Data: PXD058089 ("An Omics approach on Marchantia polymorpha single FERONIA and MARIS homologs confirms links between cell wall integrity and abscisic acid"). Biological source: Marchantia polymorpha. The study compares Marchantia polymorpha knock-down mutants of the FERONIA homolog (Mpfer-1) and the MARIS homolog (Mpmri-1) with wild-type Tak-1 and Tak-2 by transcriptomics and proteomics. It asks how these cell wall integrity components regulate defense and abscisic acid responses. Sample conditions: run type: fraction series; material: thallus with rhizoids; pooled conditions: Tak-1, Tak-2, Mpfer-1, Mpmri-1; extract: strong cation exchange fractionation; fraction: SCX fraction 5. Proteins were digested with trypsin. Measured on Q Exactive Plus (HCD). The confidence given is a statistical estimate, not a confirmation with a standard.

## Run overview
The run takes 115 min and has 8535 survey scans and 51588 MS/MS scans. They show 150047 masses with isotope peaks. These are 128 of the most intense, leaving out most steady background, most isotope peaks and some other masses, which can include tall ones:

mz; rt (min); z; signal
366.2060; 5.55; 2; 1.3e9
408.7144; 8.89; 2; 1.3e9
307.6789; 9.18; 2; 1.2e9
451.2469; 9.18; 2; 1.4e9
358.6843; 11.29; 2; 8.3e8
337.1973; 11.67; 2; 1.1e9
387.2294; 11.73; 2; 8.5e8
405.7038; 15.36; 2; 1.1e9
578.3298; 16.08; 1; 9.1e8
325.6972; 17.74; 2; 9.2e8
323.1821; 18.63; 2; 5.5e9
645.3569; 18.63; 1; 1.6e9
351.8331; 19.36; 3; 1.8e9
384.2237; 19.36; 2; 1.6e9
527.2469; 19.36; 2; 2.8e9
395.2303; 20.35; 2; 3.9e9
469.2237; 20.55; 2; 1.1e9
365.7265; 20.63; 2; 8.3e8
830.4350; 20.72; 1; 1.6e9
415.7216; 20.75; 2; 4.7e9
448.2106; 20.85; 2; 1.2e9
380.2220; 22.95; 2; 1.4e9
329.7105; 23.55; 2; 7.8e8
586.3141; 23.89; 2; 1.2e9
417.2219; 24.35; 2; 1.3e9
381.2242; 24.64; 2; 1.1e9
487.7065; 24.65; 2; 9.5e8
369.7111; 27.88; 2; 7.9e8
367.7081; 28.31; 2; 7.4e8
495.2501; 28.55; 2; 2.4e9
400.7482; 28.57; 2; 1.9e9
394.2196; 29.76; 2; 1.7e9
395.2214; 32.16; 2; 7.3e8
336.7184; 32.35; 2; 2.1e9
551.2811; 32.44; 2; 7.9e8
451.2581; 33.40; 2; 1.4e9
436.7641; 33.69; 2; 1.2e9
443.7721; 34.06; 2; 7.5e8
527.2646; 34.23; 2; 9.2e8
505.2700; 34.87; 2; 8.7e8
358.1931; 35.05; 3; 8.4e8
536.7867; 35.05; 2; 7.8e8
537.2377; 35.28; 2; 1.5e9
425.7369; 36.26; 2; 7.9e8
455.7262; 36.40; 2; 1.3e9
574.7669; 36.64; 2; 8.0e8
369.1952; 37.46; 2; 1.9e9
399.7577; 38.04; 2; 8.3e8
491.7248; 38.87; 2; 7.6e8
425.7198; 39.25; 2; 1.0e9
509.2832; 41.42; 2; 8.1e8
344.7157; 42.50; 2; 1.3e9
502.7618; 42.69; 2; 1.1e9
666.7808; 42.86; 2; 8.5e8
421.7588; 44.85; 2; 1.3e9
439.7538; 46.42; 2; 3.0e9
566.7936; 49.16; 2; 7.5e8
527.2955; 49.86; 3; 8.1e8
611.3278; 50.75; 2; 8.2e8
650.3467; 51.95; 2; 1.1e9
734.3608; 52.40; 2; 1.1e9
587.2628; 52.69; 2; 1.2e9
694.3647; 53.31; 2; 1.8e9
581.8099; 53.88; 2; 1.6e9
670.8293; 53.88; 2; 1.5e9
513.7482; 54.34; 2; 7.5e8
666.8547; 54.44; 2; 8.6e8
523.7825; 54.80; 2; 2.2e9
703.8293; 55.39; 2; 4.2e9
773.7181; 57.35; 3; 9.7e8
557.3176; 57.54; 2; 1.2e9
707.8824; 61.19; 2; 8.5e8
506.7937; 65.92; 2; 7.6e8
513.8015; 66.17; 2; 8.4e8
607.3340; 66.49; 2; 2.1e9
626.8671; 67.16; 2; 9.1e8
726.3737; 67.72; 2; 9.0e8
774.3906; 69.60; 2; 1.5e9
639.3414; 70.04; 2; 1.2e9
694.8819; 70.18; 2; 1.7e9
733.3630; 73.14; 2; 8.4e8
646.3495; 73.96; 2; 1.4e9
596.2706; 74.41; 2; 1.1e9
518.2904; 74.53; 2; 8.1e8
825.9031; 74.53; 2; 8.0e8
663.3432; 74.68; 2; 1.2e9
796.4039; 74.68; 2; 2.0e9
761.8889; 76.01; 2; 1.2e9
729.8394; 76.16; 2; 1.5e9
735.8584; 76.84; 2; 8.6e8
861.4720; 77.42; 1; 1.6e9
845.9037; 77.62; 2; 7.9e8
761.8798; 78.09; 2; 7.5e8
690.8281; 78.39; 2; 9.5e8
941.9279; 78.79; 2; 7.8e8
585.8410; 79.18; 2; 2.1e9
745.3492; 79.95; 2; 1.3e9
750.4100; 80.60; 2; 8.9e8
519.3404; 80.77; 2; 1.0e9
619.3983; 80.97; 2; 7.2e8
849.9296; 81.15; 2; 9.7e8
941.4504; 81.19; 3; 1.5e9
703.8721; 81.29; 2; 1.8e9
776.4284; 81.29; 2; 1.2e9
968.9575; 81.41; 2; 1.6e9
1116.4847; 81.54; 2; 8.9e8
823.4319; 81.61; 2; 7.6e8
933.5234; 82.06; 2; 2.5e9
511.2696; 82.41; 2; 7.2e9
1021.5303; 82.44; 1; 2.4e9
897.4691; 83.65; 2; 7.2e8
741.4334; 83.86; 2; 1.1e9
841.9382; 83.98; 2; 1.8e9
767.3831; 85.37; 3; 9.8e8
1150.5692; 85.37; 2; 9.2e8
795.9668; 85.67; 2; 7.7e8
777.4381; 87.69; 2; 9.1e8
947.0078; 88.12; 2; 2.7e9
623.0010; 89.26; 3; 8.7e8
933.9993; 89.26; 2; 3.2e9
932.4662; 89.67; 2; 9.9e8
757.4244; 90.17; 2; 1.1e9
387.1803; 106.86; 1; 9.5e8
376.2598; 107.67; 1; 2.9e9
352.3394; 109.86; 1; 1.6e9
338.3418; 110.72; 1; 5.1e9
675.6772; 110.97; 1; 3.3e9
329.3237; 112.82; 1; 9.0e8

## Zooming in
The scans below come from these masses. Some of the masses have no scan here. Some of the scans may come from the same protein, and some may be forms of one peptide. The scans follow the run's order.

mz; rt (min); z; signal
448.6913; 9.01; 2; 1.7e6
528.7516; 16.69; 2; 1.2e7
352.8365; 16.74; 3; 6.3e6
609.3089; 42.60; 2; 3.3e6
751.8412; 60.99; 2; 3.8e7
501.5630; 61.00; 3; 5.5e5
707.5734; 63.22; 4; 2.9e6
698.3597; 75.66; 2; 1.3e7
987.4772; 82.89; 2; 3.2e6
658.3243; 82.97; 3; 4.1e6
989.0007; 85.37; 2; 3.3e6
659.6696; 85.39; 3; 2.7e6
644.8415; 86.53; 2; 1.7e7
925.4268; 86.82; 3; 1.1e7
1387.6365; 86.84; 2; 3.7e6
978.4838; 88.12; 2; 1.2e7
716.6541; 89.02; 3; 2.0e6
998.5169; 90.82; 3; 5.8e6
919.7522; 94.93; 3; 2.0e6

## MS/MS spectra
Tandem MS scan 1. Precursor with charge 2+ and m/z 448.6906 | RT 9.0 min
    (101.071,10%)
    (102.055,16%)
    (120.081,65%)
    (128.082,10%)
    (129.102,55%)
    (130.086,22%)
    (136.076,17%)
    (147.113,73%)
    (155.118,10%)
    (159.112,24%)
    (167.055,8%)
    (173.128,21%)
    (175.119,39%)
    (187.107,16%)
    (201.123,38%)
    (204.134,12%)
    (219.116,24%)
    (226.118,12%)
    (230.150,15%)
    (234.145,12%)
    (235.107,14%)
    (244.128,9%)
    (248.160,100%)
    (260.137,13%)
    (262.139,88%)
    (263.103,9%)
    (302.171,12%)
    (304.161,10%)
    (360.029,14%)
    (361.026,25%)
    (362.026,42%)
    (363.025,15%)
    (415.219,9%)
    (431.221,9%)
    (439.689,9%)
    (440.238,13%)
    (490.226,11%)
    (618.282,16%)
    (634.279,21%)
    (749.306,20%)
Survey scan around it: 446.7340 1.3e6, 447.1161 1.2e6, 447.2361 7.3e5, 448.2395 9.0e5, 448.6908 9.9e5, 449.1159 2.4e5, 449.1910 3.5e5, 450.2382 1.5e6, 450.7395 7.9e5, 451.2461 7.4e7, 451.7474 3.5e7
Peak assignments: 175.119 [y1 +R]; 304.161 [y2 +E]; 634.279 [y5 +NSE]; 749.306 [y6 +D]; 263.103 [b2 +FD]; 235.107 [a2]; 439.689 [precursor-H2O²⁺]; 102.055 [Imm-E]; 120.081 [Imm-F]
Putative IDs: {"FDNSEER": "60%"}
Source protein: AAA+ ATPase domain-containing protein (AXG93_4642s1050, A0A176VWU8), if the peptide is right

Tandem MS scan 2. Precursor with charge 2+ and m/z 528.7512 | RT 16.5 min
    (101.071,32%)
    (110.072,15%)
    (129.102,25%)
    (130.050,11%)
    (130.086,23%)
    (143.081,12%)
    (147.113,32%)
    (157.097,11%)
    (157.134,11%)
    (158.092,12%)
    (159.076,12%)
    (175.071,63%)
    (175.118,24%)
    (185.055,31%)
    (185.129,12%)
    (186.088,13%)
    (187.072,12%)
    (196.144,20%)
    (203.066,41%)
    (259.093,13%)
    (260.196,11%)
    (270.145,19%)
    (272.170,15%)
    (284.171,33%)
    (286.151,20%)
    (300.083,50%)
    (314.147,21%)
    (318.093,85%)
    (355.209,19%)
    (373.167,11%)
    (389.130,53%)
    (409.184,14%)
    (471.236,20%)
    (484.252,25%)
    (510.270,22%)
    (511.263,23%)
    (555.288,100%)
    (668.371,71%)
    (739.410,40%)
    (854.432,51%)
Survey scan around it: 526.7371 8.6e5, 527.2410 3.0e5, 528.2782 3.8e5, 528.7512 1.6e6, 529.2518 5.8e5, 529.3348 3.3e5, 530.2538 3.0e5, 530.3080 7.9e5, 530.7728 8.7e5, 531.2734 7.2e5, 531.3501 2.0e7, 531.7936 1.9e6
Peak assignments: 147.113 [y1 +K]; 284.171 [y2 +H]; 355.209 [y3 +A]; 484.252 [y4 +E]; 555.288 [y5 +A]; 668.371 [y6 +L]; 739.410 [y7 +A]; 854.432 [y8 +D]; 471.236 [y9²⁺ +S]; 203.066 [b2 +DS]; 318.093 [b3 +D]; 389.130 [b4 +A]; 129.102 [y1-H2O]; 130.086 [y1-NH3]; 185.055 [b2-H2O]; 300.083 [b3-H2O]; 175.071 [a2]; 157.134 [internal-AL-CO]; 159.076 [internal-DA-CO]; 185.129 [internal-AL]; 187.072 [internal-DA]; 409.184 [internal-AEAH]; 110.072 [Imm-H]
Putative IDs: {"DSDALAEAHK": "99%"}
Source protein: MalT-like TPR region domain-containing protein (Mp_1g27260, A0AAF6AUT6)

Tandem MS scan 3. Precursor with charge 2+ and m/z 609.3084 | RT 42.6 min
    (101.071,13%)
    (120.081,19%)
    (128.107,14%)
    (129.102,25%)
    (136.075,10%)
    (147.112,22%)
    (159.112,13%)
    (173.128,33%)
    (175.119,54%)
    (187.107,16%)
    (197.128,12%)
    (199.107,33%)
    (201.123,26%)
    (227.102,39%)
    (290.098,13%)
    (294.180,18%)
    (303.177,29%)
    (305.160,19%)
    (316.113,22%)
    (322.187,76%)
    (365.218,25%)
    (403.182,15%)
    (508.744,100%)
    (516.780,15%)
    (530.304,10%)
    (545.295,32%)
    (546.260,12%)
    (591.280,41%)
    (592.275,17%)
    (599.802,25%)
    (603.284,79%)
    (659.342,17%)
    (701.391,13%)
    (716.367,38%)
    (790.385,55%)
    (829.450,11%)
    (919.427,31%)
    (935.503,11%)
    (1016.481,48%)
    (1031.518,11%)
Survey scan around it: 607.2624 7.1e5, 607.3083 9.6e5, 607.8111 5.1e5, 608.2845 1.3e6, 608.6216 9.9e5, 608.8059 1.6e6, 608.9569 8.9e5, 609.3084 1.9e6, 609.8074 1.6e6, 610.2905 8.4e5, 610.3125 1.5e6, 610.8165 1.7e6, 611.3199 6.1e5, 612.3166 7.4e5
Peak assignments: 175.119 [y1 +R]; 303.177 [y2 +Q]; 546.260 [y5 +GAD]; 603.284 [y6 +G]; 716.367 [y7 +I]; 829.450 [y8 +L]; 1031.518 [y10 +SD]; 187.107 [b2 +VS]; 159.112 [a2]; 290.098 [internal-SSD]; 403.182 [internal-SSDL]; 101.071 [Imm-Q]
Putative IDs: {"VSSDLIGGADQR": "99%"}
Source protein: AAA+ ATPase domain-containing protein (AXG93_4642s1050, A0A176VWU8)

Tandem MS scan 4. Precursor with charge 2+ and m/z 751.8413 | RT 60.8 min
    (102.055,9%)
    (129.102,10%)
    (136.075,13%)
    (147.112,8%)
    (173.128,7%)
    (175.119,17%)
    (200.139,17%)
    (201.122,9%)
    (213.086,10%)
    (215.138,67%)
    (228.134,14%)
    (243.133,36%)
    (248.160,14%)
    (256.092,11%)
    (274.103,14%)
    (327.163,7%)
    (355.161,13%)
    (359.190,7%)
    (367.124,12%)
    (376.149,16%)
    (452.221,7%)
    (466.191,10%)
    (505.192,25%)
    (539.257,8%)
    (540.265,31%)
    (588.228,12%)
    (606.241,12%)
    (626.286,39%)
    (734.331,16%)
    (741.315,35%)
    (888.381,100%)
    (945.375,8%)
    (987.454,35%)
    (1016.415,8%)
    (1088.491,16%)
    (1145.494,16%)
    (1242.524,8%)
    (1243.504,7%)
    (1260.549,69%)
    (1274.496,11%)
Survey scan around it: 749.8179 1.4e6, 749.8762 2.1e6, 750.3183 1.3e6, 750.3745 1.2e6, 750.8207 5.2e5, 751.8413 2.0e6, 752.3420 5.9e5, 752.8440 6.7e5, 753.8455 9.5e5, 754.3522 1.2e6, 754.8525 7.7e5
Peak assignments: 175.119 [y1 +R]; 452.221 [y3 +YN]; 539.257 [y4 +S]; 626.286 [y5 +S]; 741.315 [y6 +D]; 888.381 [y7 +F]; 987.454 [y8 +V]; 1088.491 [y9 +T]; 1260.549 [y11 +N[+0.9840]G]; 243.133 [b2 +LE]; 1242.524 [y11-H2O]; 1243.504 [y11-NH3]; 215.138 [a2]; 173.128 [internal-TV-CO]; 201.122 [internal-TV]; 256.092 [internal-N[+0.9840]GT-H2O]; 274.103 [internal-N[+0.9840]GT]; 102.055 [Imm-E]; 136.075 [Imm-Y]
Putative IDs: {"LEN[+0.9840]GTVFDSSYNR": "98%"}
Source protein: peptidylprolyl isomerase (AXG93_4542s1470, A0A176W365)

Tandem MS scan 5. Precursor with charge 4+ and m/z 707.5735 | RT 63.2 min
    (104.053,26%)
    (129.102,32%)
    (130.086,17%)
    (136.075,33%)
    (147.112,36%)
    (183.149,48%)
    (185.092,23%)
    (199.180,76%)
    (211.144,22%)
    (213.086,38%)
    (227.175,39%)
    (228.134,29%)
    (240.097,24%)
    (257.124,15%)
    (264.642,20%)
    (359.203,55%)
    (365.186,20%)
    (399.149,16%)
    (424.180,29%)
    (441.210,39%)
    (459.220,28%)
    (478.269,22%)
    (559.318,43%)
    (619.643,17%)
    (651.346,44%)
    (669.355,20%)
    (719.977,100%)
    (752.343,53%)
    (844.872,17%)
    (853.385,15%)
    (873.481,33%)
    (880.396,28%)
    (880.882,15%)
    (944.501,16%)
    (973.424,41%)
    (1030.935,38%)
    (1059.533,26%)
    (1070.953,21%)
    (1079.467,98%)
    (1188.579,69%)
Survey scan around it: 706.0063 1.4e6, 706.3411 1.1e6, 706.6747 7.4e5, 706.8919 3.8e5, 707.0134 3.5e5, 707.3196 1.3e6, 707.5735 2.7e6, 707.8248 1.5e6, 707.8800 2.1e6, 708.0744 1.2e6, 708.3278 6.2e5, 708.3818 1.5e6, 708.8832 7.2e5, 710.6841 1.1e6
Peak assignments: 147.112 [y1 +K]; 365.186 [y3 +SM]; 478.269 [y4 +L]; 844.872 [y14²⁺]; 880.396 [y15²⁺ +A]; 973.424 [y17²⁺ +GE]; 1030.935 [y18²⁺ +D]; 1079.467 [y19²⁺ +P]; 719.977 [y19³⁺]; 257.124 [b2 +QQ]; 459.220 [b4 +TT]; 669.355 [b6 +PL]; 129.102 [y1-H2O]; 130.086 [y1-NH3]; 1070.953 [y19-NH3²⁺]; 240.097 [b2-NH3]; 441.210 [b4-H2O]; 651.346 [b6-H2O]; 183.149 [internal-PL-CO]; 185.092 [internal-PD-CO]; 211.144 [internal-PL]; 213.086 [internal-PD]; 399.149 [internal-PDGE]; 104.053 [Imm-M]
Putative IDs: {"QQTTPLPDGEADDNEKDEEHVLSMK isolated at M+1": "90%"}
Source protein: AAA+ ATPase domain-containing protein (AXG93_4642s1050, A0A176VWU8)

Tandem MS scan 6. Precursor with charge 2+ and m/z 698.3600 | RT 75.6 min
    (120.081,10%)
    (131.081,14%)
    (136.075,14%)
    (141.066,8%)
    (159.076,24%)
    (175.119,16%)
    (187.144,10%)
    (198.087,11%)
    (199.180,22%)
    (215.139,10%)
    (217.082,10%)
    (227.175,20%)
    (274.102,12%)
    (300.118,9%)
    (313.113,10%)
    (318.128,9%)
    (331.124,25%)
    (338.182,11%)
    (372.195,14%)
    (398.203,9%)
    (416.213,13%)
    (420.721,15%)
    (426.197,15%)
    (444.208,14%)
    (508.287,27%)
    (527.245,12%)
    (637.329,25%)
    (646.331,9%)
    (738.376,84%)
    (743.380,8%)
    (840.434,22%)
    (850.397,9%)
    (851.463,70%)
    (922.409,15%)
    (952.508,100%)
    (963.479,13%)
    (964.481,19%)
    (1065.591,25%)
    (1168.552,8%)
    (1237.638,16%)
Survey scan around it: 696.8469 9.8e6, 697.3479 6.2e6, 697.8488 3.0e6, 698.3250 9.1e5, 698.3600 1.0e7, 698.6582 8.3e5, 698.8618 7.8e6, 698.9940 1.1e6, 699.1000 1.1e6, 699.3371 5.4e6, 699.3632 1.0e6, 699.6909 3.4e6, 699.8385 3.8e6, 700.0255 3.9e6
Peak assignments: 175.119 [y1 +R]; 338.182 [y2 +Y]; 508.287 [y4 +GL]; 637.329 [y5 +E]; 738.376 [y6 +T]; 851.463 [y7 +L]; 952.508 [y8 +T]; 1065.591 [y9 +L]; 1237.638 [y11 +GD]; 159.076 [b2 +GT]; 331.124 [b4 +GD]; 444.208 [b5 +L]; 141.066 [b2-H2O]; 198.087 [b3-H2O]; 313.113 [b4-H2O]; 426.197 [b5-H2O]; 527.245 [b6-H2O]; 131.081 [a2]; 416.213 [a5]; 187.144 [internal-LT-CO]; 215.139 [internal-LT]; 274.102 [internal-TGD]; 136.075 [Imm-Y]
Putative IDs: {"GTGDLTLTEGLYR": "99%"}
Source protein: MalT-like TPR region domain-containing protein (Mp_1g27260, A0AAF6AUT6)

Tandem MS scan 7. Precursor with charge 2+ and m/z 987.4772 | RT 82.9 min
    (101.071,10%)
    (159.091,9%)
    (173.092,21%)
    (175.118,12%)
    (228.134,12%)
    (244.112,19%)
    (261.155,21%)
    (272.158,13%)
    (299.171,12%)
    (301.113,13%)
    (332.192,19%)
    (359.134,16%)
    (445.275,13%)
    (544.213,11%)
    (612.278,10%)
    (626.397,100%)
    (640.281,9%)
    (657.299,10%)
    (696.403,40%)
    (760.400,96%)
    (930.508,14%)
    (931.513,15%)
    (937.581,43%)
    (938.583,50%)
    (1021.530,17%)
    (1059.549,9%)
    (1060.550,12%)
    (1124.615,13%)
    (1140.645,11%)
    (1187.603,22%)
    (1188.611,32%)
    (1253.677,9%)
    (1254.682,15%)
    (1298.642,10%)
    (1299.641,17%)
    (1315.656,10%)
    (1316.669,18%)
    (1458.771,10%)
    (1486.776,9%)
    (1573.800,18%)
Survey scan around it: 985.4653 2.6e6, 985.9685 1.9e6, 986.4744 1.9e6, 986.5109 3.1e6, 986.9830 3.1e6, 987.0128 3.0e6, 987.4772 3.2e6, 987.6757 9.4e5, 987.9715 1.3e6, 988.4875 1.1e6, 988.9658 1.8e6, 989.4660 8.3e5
Peak assignments: 261.155 [y3 +GGK]; 332.192 [y4 +A]; 445.275 [y5 +L]; 760.400 [y8 +PAM[+15.9949]]; 930.508 [y10 +GI]; 1059.549 [y11 +E]; 1187.603 [y13 +GA]; 244.112 [b2 +GW]; 359.134 [b3 +D]; 544.213 [b5 +QG]; 657.299 [b6 +I]; 696.403 [y8-CH4SO]; 1298.642 [y14-H2O]; 299.171 [internal-QGI]; 301.113 [internal-DQG]; 101.071 [Imm-Q]; 159.091 [Imm-W]; 931.513 [y10 isotope]; 1060.550 [y11 isotope]; 1188.611 [y13 isotope]; 1299.641 [y14-H2O isotope]
Putative IDs: {"GWDQGIQ[+0.9840]GAEGIPAM[+15.9949]LAGGK isolated at M+1": "90%"}
Source protein: peptidylprolyl isomerase (AXG93_4542s1470, A0A176W365)

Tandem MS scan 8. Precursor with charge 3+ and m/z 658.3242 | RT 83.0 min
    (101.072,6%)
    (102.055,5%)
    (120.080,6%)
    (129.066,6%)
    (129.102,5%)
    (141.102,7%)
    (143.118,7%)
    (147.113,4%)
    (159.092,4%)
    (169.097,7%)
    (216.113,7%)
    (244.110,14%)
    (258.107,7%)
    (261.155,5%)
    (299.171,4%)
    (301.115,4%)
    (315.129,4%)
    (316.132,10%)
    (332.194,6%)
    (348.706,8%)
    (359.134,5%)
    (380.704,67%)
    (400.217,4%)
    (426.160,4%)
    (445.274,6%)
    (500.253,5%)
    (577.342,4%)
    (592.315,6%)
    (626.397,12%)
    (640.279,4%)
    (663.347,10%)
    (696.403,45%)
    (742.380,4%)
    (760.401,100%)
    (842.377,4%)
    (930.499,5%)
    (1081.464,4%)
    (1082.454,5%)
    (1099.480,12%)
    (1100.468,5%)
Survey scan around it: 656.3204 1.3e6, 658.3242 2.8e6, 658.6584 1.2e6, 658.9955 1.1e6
Peak assignments: 147.113 [y1 +K]; 261.155 [y3 +GG]; 332.194 [y4 +A]; 445.274 [y5 +L]; 592.315 [y6 +M[+15.9949]]; 663.347 [y7 +A]; 760.401 [y8 +P]; 380.704 [y8²⁺]; 930.499 [y10 +GI]; 244.110 [b2 +GW]; 359.134 [b3 +D]; 842.377 [b8]; 1099.480 [b11 +AEG]; 129.102 [y1-H2O]; 696.403 [y8-CH4SO]; 348.706 [y8-CH4SO²⁺]; 1081.464 [b11-H2O]; 1082.454 [b11-NH3]; 216.113 [a2]; 129.066 [internal-GA]; 141.102 [internal-PA-CO]; 169.097 [internal-PA]; 258.107 [internal-GAE]; 299.171 [internal-QGI]; 301.115 [internal-DQG]; 315.129 [internal-GAEG]; 316.132 [internal-PAM[+15.9949]]; 500.253 [internal-PAM[+15.9949]LA]; 101.072 [Imm-Q]; 102.055 [Imm-E]; 159.092 [Imm-W]
Putative IDs: {"GWDQGIQGAEGIPAM[+15.9949]LAGGK isolated at M+1": "99%"}
Source protein: peptidylprolyl isomerase (AXG93_4542s1470, A0A176W365)

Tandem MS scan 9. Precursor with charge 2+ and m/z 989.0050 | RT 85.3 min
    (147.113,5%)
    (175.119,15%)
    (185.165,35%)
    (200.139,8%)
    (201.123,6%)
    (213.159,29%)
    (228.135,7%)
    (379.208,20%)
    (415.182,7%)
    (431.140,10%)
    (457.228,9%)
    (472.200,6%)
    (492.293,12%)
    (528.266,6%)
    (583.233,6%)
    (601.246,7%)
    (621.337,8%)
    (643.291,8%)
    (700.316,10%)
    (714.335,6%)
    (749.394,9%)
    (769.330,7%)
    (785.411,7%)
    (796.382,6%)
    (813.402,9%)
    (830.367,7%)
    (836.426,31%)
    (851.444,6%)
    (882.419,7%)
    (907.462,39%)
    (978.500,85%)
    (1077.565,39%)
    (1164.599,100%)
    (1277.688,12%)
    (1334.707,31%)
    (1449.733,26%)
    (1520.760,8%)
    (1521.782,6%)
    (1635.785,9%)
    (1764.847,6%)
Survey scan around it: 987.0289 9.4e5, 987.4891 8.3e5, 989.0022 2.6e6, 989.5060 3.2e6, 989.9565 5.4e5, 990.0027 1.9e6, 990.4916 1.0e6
Peak assignments: 175.119 [y1 +R]; 379.208 [y3 +GF]; 492.293 [y4 +L]; 621.337 [y5 +E]; 749.394 [y6 +Q]; 836.426 [y7 +S]; 907.462 [y8 +A]; 978.500 [y9 +A]; 1077.565 [y10 +V]; 1164.599 [y11 +S]; 1277.688 [y12 +L]; 1334.707 [y13 +G]; 1449.733 [y14 +D]; 1520.760 [y15 +A]; 1635.785 [y16 +D]; 1764.847 [y17 +E]; 213.159 [b2 +LV]; 457.228 [b4 +ED]; 528.266 [b5 +A]; 643.291 [b6 +D]; 700.316 [b7 +G]; 813.402 [b8 +L]; 882.419 [b9-H2O]; 185.165 [a2]; 201.123 [internal-LS]; 415.182 [internal-VEDA]; 431.140 [internal-EDAD]
Putative IDs: {"LVEDADGLSVAASQELGFR": "99%"}
Source protein: MalT-like TPR region domain-containing protein (Mp_1g27260, A0AAF6AUT6)

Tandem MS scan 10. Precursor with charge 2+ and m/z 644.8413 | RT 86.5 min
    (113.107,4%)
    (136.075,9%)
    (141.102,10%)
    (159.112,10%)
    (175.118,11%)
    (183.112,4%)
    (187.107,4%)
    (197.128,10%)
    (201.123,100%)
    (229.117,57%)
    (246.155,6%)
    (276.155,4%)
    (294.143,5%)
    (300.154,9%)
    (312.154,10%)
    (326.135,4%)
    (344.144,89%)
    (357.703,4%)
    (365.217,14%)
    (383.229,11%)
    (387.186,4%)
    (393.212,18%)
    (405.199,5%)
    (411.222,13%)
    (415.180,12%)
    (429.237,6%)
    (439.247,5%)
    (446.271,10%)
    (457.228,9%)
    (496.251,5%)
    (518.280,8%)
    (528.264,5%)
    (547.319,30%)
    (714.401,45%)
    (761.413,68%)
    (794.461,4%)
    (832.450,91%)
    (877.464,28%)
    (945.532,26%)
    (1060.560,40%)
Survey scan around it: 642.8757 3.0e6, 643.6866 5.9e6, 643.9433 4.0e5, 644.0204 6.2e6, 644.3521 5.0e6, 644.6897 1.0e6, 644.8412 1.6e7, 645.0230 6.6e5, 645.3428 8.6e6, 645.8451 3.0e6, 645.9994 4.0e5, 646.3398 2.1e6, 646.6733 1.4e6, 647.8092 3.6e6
Peak assignments: 175.118 [y1 +R]; 246.155 [y2 +A]; 446.271 [y4 +SL]; 547.319 [y5 +T]; 761.413 [y7 +DV]; 832.450 [y8 +A]; 945.532 [y9 +L]; 1060.560 [y10 +D]; 229.117 [b2 +DL]; 344.144 [b3 +D]; 457.228 [b4 +L]; 528.264 [b5 +A]; 326.135 [b3-H2O]; 201.123 [a2]; 300.154 [internal-DLA]; 387.186 [internal-ADVT]; 415.180 [internal-DLAD]
Putative IDs: {"DLDLADVTSLAR": "99%"}
Source protein: MalT-like TPR region domain-containing protein (Mp_1g27260, A0AAF6AUT6)

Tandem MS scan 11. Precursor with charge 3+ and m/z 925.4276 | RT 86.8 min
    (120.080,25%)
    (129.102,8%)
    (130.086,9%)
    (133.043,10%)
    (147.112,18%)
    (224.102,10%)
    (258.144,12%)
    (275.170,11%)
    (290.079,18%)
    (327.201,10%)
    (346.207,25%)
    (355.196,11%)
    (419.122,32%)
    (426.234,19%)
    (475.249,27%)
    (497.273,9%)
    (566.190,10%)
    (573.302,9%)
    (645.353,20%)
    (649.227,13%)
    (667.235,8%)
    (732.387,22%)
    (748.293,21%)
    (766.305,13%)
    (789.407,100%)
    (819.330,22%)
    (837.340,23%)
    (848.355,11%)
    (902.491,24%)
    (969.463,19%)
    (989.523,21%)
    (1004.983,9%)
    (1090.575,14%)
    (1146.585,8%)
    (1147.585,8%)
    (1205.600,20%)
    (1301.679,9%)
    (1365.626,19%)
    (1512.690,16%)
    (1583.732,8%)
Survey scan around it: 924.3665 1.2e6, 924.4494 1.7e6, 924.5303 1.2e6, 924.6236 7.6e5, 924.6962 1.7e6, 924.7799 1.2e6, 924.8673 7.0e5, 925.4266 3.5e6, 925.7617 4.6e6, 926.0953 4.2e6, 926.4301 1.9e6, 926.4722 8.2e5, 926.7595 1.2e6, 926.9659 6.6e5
Peak assignments: 147.112 [y1 +K]; 275.170 [y2 +Q]; 346.207 [y3 +A]; 475.249 [y4 +E]; 645.353 [y6 +GI]; 732.387 [y7 +S]; 789.407 [y8 +G]; 902.491 [y9 +I]; 989.523 [y10 +S]; 1090.575 [y11 +T]; 1205.600 [y12 +D]; 1365.626 [y13 +C[+57.0215]]; 1512.690 [y14 +F]; 1583.732 [y15 +A]; 969.463 [y19²⁺]; 1004.983 [y20²⁺ +A]; 290.079 [b2 +C[+57.0215]E]; 419.122 [b3 +E]; 566.190 [b4 +F]; 667.235 [b5 +T]; 766.305 [b6 +V]; 837.340 [b7 +A]; 129.102 [y1-H2O]; 130.086 [y1-NH3]; 258.144 [y2-NH3]; 649.227 [b5-H2O]; 748.293 [b6-H2O]; 819.330 [b7-H2O]; 133.043 [a1]; 355.196 [internal-VAPS]; 426.234 [internal-PSGLA]; 573.302 [internal-PSGLAF]; 120.080 [Imm-F]
Putative IDs: {"C[+57.0215]EEFTVAPSGLAFC[+57.0215]DTSIGSGIEAQK": "99%"}
Source protein: peptidylprolyl isomerase (AXG93_4542s1470, A0A176W365)

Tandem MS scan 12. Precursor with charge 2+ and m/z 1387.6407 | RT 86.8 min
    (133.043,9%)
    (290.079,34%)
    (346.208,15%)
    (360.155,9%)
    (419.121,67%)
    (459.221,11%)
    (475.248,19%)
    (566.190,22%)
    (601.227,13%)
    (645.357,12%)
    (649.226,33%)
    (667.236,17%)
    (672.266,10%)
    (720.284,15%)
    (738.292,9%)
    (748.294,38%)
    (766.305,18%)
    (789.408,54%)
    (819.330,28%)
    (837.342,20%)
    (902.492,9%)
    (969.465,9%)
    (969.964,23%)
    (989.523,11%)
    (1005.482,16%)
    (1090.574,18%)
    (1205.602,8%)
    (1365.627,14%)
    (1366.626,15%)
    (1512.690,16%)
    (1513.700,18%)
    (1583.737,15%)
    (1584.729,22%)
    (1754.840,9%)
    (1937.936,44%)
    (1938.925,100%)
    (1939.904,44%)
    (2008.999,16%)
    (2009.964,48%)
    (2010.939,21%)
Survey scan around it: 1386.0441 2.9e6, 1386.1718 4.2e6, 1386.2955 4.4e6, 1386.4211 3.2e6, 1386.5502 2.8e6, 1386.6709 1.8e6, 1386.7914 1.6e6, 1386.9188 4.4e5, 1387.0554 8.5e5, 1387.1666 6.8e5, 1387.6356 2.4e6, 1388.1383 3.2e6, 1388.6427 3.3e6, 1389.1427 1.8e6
Same neutral mass as scan 11, in a different charge state and at about the same time. Shared peaks include scan 11's y9, y10, y11, y12, y13, y14, y15 and y19²⁺.
Peak assignments: 346.208 [y3 +AQK]; 475.248 [y4 +E]; 645.357 [y6 +GI]; 789.408 [y8 +GS]; 902.492 [y9 +I]; 989.523 [y10 +S]; 1090.574 [y11 +T]; 1205.602 [y12 +D]; 1365.627 [y13 +C[+57.0215]]; 1512.690 [y14 +F]; 1583.737 [y15 +A]; 1937.936 [y19]; 969.465 [y19²⁺]; 290.079 [b2 +C[+57.0215]E]; 419.121 [b3 +E]; 566.190 [b4 +F]; 667.236 [b5 +T]; 766.305 [b6 +V]; 837.342 [b7 +A]; 649.226 [b5-H2O]; 748.294 [b6-H2O]; 819.330 [b7-H2O]; 133.043 [a1]; 1366.626 [y13 isotope]; 1513.700 [y14 isotope]; 1584.729 [y15 isotope]; 1938.925 [y19 isotope]
Putative IDs: {"C[+57.0215]EEFTVAPSGLAFC[+57.0215]DTSIGSGIEAQK": "99%"}
Source protein: peptidylprolyl isomerase (AXG93_4542s1470, A0A176W365)

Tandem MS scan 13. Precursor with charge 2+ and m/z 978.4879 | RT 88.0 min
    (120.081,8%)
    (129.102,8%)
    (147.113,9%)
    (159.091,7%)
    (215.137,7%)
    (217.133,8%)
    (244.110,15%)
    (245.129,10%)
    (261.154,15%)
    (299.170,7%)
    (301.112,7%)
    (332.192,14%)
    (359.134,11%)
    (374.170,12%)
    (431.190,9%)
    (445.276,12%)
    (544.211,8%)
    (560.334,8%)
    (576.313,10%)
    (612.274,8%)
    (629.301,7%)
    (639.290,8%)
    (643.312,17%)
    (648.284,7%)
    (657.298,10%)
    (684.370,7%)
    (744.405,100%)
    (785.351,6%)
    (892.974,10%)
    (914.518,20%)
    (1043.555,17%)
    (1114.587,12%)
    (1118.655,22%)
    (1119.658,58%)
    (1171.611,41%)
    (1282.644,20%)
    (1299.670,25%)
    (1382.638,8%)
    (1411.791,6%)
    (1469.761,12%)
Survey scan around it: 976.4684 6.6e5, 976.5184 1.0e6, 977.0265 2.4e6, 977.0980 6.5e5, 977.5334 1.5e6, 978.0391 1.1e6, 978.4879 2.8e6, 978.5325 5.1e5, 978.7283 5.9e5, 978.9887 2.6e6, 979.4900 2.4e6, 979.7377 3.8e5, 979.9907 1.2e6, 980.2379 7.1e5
Peak assignments: 147.113 [y1 +K]; 261.154 [y3 +GG]; 332.192 [y4 +A]; 445.276 [y5 +L]; 576.313 [y6 +M]; 744.405 [y8 +PA]; 914.518 [y10 +GI]; 1043.555 [y11 +E]; 1114.587 [y12 +A]; 1171.611 [y13 +G]; 1299.670 [y14 +Q]; 1469.761 [y16 +GI]; 244.110 [b2 +GW]; 359.134 [b3 +D]; 544.211 [b5 +QG]; 657.298 [b6 +I]; 785.351 [b7 +Q]; 129.102 [y1-H2O]; 1282.644 [y14-NH3]; 639.290 [b6-H2O]; 629.301 [a6]; 245.129 [internal-ML]; 299.170 [internal-QGI]; 301.112 [internal-DQG]; 159.091 [Imm-W]
Putative IDs: {"GWDQGIQGAEGIPAMLAGGK": "99%"}
Source protein: peptidylprolyl isomerase (AXG93_4542s1470, A0A176W365)

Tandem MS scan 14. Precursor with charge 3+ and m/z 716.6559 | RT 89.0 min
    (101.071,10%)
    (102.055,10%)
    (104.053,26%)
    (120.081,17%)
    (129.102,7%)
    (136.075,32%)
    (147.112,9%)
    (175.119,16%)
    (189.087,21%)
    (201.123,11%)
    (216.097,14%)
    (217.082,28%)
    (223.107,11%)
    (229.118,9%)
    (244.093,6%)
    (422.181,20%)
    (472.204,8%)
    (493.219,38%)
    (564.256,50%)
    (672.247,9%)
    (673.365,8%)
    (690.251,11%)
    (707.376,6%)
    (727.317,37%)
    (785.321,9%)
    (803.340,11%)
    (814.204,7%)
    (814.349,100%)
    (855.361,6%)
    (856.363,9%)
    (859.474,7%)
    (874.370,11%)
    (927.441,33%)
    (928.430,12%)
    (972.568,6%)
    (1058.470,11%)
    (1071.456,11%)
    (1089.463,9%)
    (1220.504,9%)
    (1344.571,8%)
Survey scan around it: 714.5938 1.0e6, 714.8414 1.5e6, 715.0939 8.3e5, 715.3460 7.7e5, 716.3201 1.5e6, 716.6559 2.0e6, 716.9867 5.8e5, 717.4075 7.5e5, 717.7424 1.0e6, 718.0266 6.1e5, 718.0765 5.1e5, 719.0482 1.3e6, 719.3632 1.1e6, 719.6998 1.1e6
Peak assignments: 175.119 [y1 +R]; 422.181 [y3 +SC[+57.0215]]; 493.219 [y4 +A]; 564.256 [y5 +A]; 727.317 [y6 +Y]; 814.349 [y7 +S]; 927.441 [y8 +I]; 1058.470 [y9 +M]; 217.082 [b2 +SE]; 690.251 [b7]; 803.340 [b8 +I]; 874.370 [b9 +A]; 1089.463 [b11 +SQ]; 1220.504 [b12 +M]; 672.247 [b7-H2O]; 785.321 [b8-H2O]; 856.363 [b9-H2O]; 1071.456 [b11-H2O]; 189.087 [a2]; 201.123 [internal-IS]; 216.097 [internal-SQ]; 101.071 [Imm-Q]; 102.055 [Imm-E]; 104.053 [Imm-M]; 136.075 [Imm-Y]
Putative IDs: {"SETDGEAIASQMISYAASC[+57.0215]R isolated at M+1": "90%"}
Source protein: MalT-like TPR region domain-containing protein (Mp_1g27260, A0AAF6AUT6)

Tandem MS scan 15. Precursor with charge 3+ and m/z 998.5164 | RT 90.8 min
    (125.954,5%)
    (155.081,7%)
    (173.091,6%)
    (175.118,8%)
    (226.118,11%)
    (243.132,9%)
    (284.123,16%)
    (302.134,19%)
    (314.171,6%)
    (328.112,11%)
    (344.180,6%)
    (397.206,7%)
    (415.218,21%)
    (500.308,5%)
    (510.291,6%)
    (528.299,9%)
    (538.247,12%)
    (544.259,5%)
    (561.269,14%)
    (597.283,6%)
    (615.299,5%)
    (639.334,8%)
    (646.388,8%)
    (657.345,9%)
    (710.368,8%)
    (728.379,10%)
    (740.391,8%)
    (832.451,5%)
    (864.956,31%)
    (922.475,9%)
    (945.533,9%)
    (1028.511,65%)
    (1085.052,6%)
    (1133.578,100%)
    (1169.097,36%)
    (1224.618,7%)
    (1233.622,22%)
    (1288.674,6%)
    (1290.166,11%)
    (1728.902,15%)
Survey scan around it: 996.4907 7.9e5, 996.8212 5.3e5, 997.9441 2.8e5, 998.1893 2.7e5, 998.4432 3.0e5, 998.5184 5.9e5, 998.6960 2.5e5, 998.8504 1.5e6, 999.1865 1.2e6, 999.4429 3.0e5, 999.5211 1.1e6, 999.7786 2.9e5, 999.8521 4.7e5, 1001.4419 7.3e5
Relative to scan 10, this peptide measures about 1704.86 Da heavier. The peaks in common include that scan's y1, y8 and y9.
Peak assignments: 175.118 [y1 +R]; 646.388 [y6]; 832.451 [y8 +AD]; 945.533 [y9 +L]; 1288.674 [y12 +DLD]; 1728.902 [y17]; 864.956 [y17²⁺]; 922.475 [y18²⁺ +D]; 1028.511 [y20²⁺ +PD]; 1085.052 [y21²⁺ +L]; 1133.578 [y22²⁺ +P]; 1169.097 [y23²⁺ +A]; 1233.622 [y24²⁺ +E]; 1290.166 [y25²⁺ +L]; 173.091 [b2 +AT]; 302.134 [b3 +E]; 415.218 [b4 +L]; 528.299 [b5 +L]; 657.345 [b6 +E]; 728.379 [b7 +A]; 1224.618 [y24-H2O²⁺]; 155.081 [b2-H2O]; 284.123 [b3-H2O]; 397.206 [b4-H2O]; 510.291 [b5-H2O]; 639.334 [b6-H2O]; 710.368 [b7-H2O]; 500.308 [a5]; 243.132 [internal-EL]; 314.171 [internal-LEA]; 328.112 [internal-PDD]; 344.180 [internal-TEL]; 538.247 [internal-PLPDD]
Putative IDs: {"ATELLEAPLPDDPASGKDLDLADVTSLAR": "99%"}
Source protein: MalT-like TPR region domain-containing protein (Mp_1g27260, A0AAF6AUT6)

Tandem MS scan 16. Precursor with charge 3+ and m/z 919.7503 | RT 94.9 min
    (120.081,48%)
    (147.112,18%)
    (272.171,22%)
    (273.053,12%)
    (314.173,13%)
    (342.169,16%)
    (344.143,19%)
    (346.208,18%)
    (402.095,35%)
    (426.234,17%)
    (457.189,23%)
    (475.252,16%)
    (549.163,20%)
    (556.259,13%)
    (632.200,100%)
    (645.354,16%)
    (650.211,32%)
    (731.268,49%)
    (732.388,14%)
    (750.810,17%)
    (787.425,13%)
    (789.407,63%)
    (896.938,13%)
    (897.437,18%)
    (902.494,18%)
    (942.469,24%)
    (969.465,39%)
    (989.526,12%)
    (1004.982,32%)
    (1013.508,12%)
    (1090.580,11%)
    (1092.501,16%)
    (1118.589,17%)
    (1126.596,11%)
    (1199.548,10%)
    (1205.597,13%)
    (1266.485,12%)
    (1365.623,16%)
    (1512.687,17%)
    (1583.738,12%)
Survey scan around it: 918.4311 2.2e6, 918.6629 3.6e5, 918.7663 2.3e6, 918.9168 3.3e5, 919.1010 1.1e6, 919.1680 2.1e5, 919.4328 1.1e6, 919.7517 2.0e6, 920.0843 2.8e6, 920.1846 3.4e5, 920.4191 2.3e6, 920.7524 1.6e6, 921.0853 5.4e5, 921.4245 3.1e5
Compared with scan 11, the neutral mass is about 17.03 Da lighter. Recurring here: scan 11's y10, y11, y12, y13, y14, y15, y19²⁺ and y20²⁺. Moved by the same mass: that scan's b2 to 273.053, b3 to 402.095, b4 to 549.163, b5 to 650.211.
Peak assignments: 147.112 [y1 +K]; 346.208 [y3 +AQ]; 475.252 [y4 +E]; 645.354 [y6 +GI]; 732.388 [y7 +S]; 789.407 [y8 +G]; 902.494 [y9 +I]; 989.526 [y10 +S]; 1090.580 [y11 +T]; 1205.597 [y12 +D]; 1365.623 [y13 +C[+57.0215]]; 1512.687 [y14 +F]; 1583.738 [y15 +A]; 969.465 [y19²⁺]; 1004.982 [y20²⁺ +A]; 273.053 [b2 +C[+39.9949]E]; 402.095 [b3 +E]; 549.163 [b4 +F]; 650.211 [b5 +T]; 314.173 [y6-H2O²⁺]; 632.200 [b5-H2O]; 731.268 [b6-H2O]; 426.234 [internal-PSGLA]; 120.081 [Imm-F]
Putative IDs: {"C[+39.9949]EEFTVAPSGLAFC[+57.0215]DTSIGSGIEAQK": "75%"}
Source protein: peptidylprolyl isomerase (AXG93_4542s1470, A0A176W365), if the peptide is right

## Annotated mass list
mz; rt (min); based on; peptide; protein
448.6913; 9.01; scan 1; FDNSEER (uncertain); AAA+ ATPase domain-containing protein (A0A176VWU8), if the peptide is right
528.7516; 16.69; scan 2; DSDALAEAHK; MalT-like TPR region domain-containing protein (A0AAF6AUT6)
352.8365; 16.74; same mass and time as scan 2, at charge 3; DSDALAEAHK; MalT-like TPR region domain-containing protein (A0AAF6AUT6)
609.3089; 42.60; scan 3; VSSDLIGGADQR; AAA+ ATPase domain-containing protein (A0A176VWU8)
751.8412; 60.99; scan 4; LEN[+0.9840]GTVFDSSYNR; peptidylprolyl isomerase (A0A176W365)
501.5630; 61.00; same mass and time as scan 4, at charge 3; LEN[+0.9840]GTVFDSSYNR; peptidylprolyl isomerase (A0A176W365)
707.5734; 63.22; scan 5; QQTTPLPDGEADDNEKDEEHVLSMK isolated at M+1; AAA+ ATPase domain-containing protein (A0A176VWU8)
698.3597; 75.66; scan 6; GTGDLTLTEGLYR; MalT-like TPR region domain-containing protein (A0AAF6AUT6)
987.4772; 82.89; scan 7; GWDQGIQ[+0.9840]GAEGIPAM[+15.9949]LAGGK isolated at M+1; peptidylprolyl isomerase (A0A176W365)
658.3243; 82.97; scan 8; GWDQGIQGAEGIPAM[+15.9949]LAGGK isolated at M+1; peptidylprolyl isomerase (A0A176W365)
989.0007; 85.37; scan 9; LVEDADGLSVAASQELGFR; MalT-like TPR region domain-containing protein (A0AAF6AUT6)
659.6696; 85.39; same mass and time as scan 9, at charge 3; LVEDADGLSVAASQELGFR; MalT-like TPR region domain-containing protein (A0AAF6AUT6)
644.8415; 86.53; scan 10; DLDLADVTSLAR; MalT-like TPR region domain-containing protein (A0AAF6AUT6)
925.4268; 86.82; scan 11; C[+57.0215]EEFTVAPSGLAFC[+57.0215]DTSIGSGIEAQK; peptidylprolyl isomerase (A0A176W365)
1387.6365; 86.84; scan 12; C[+57.0215]EEFTVAPSGLAFC[+57.0215]DTSIGSGIEAQK; peptidylprolyl isomerase (A0A176W365)
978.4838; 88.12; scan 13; GWDQGIQGAEGIPAMLAGGK; peptidylprolyl isomerase (A0A176W365)
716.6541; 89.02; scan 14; SETDGEAIASQMISYAASC[+57.0215]R isolated at M+1; MalT-like TPR region domain-containing protein (A0AAF6AUT6)
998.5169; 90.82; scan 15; ATELLEAPLPDDPASGKDLDLADVTSLAR; MalT-like TPR region domain-containing protein (A0AAF6AUT6)
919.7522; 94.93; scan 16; C[+39.9949]EEFTVAPSGLAFC[+57.0215]DTSIGSGIEAQK (uncertain); peptidylprolyl isomerase (A0A176W365), if the peptide is right

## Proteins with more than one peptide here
- Scans 2, 6, 9, 10, 14 and 15: 6 peptides of MalT-like TPR region domain-containing protein (Mp_1g27260, A0AAF6AUT6). These scans cover residues 92-111, 197-206, 210-228, 382-394 and 396-424 of its 496 residues.
- Scans 3 and 5: 2 peptides of AAA+ ATPase domain-containing protein (AXG93_4642s1050, A0A176VWU8). These scans cover residues 156-180 and 193-204 of its 1189 residues. Scan 1 may belong here too.
- Scans 4, 7, 8, 11, 12 and 13: 3 peptides of peptidylprolyl isomerase (AXG93_4542s1470, A0A176W365). These scans cover residues 177-202, 214-226 and 242-261 of its 302 residues. Scan 16 may belong here too.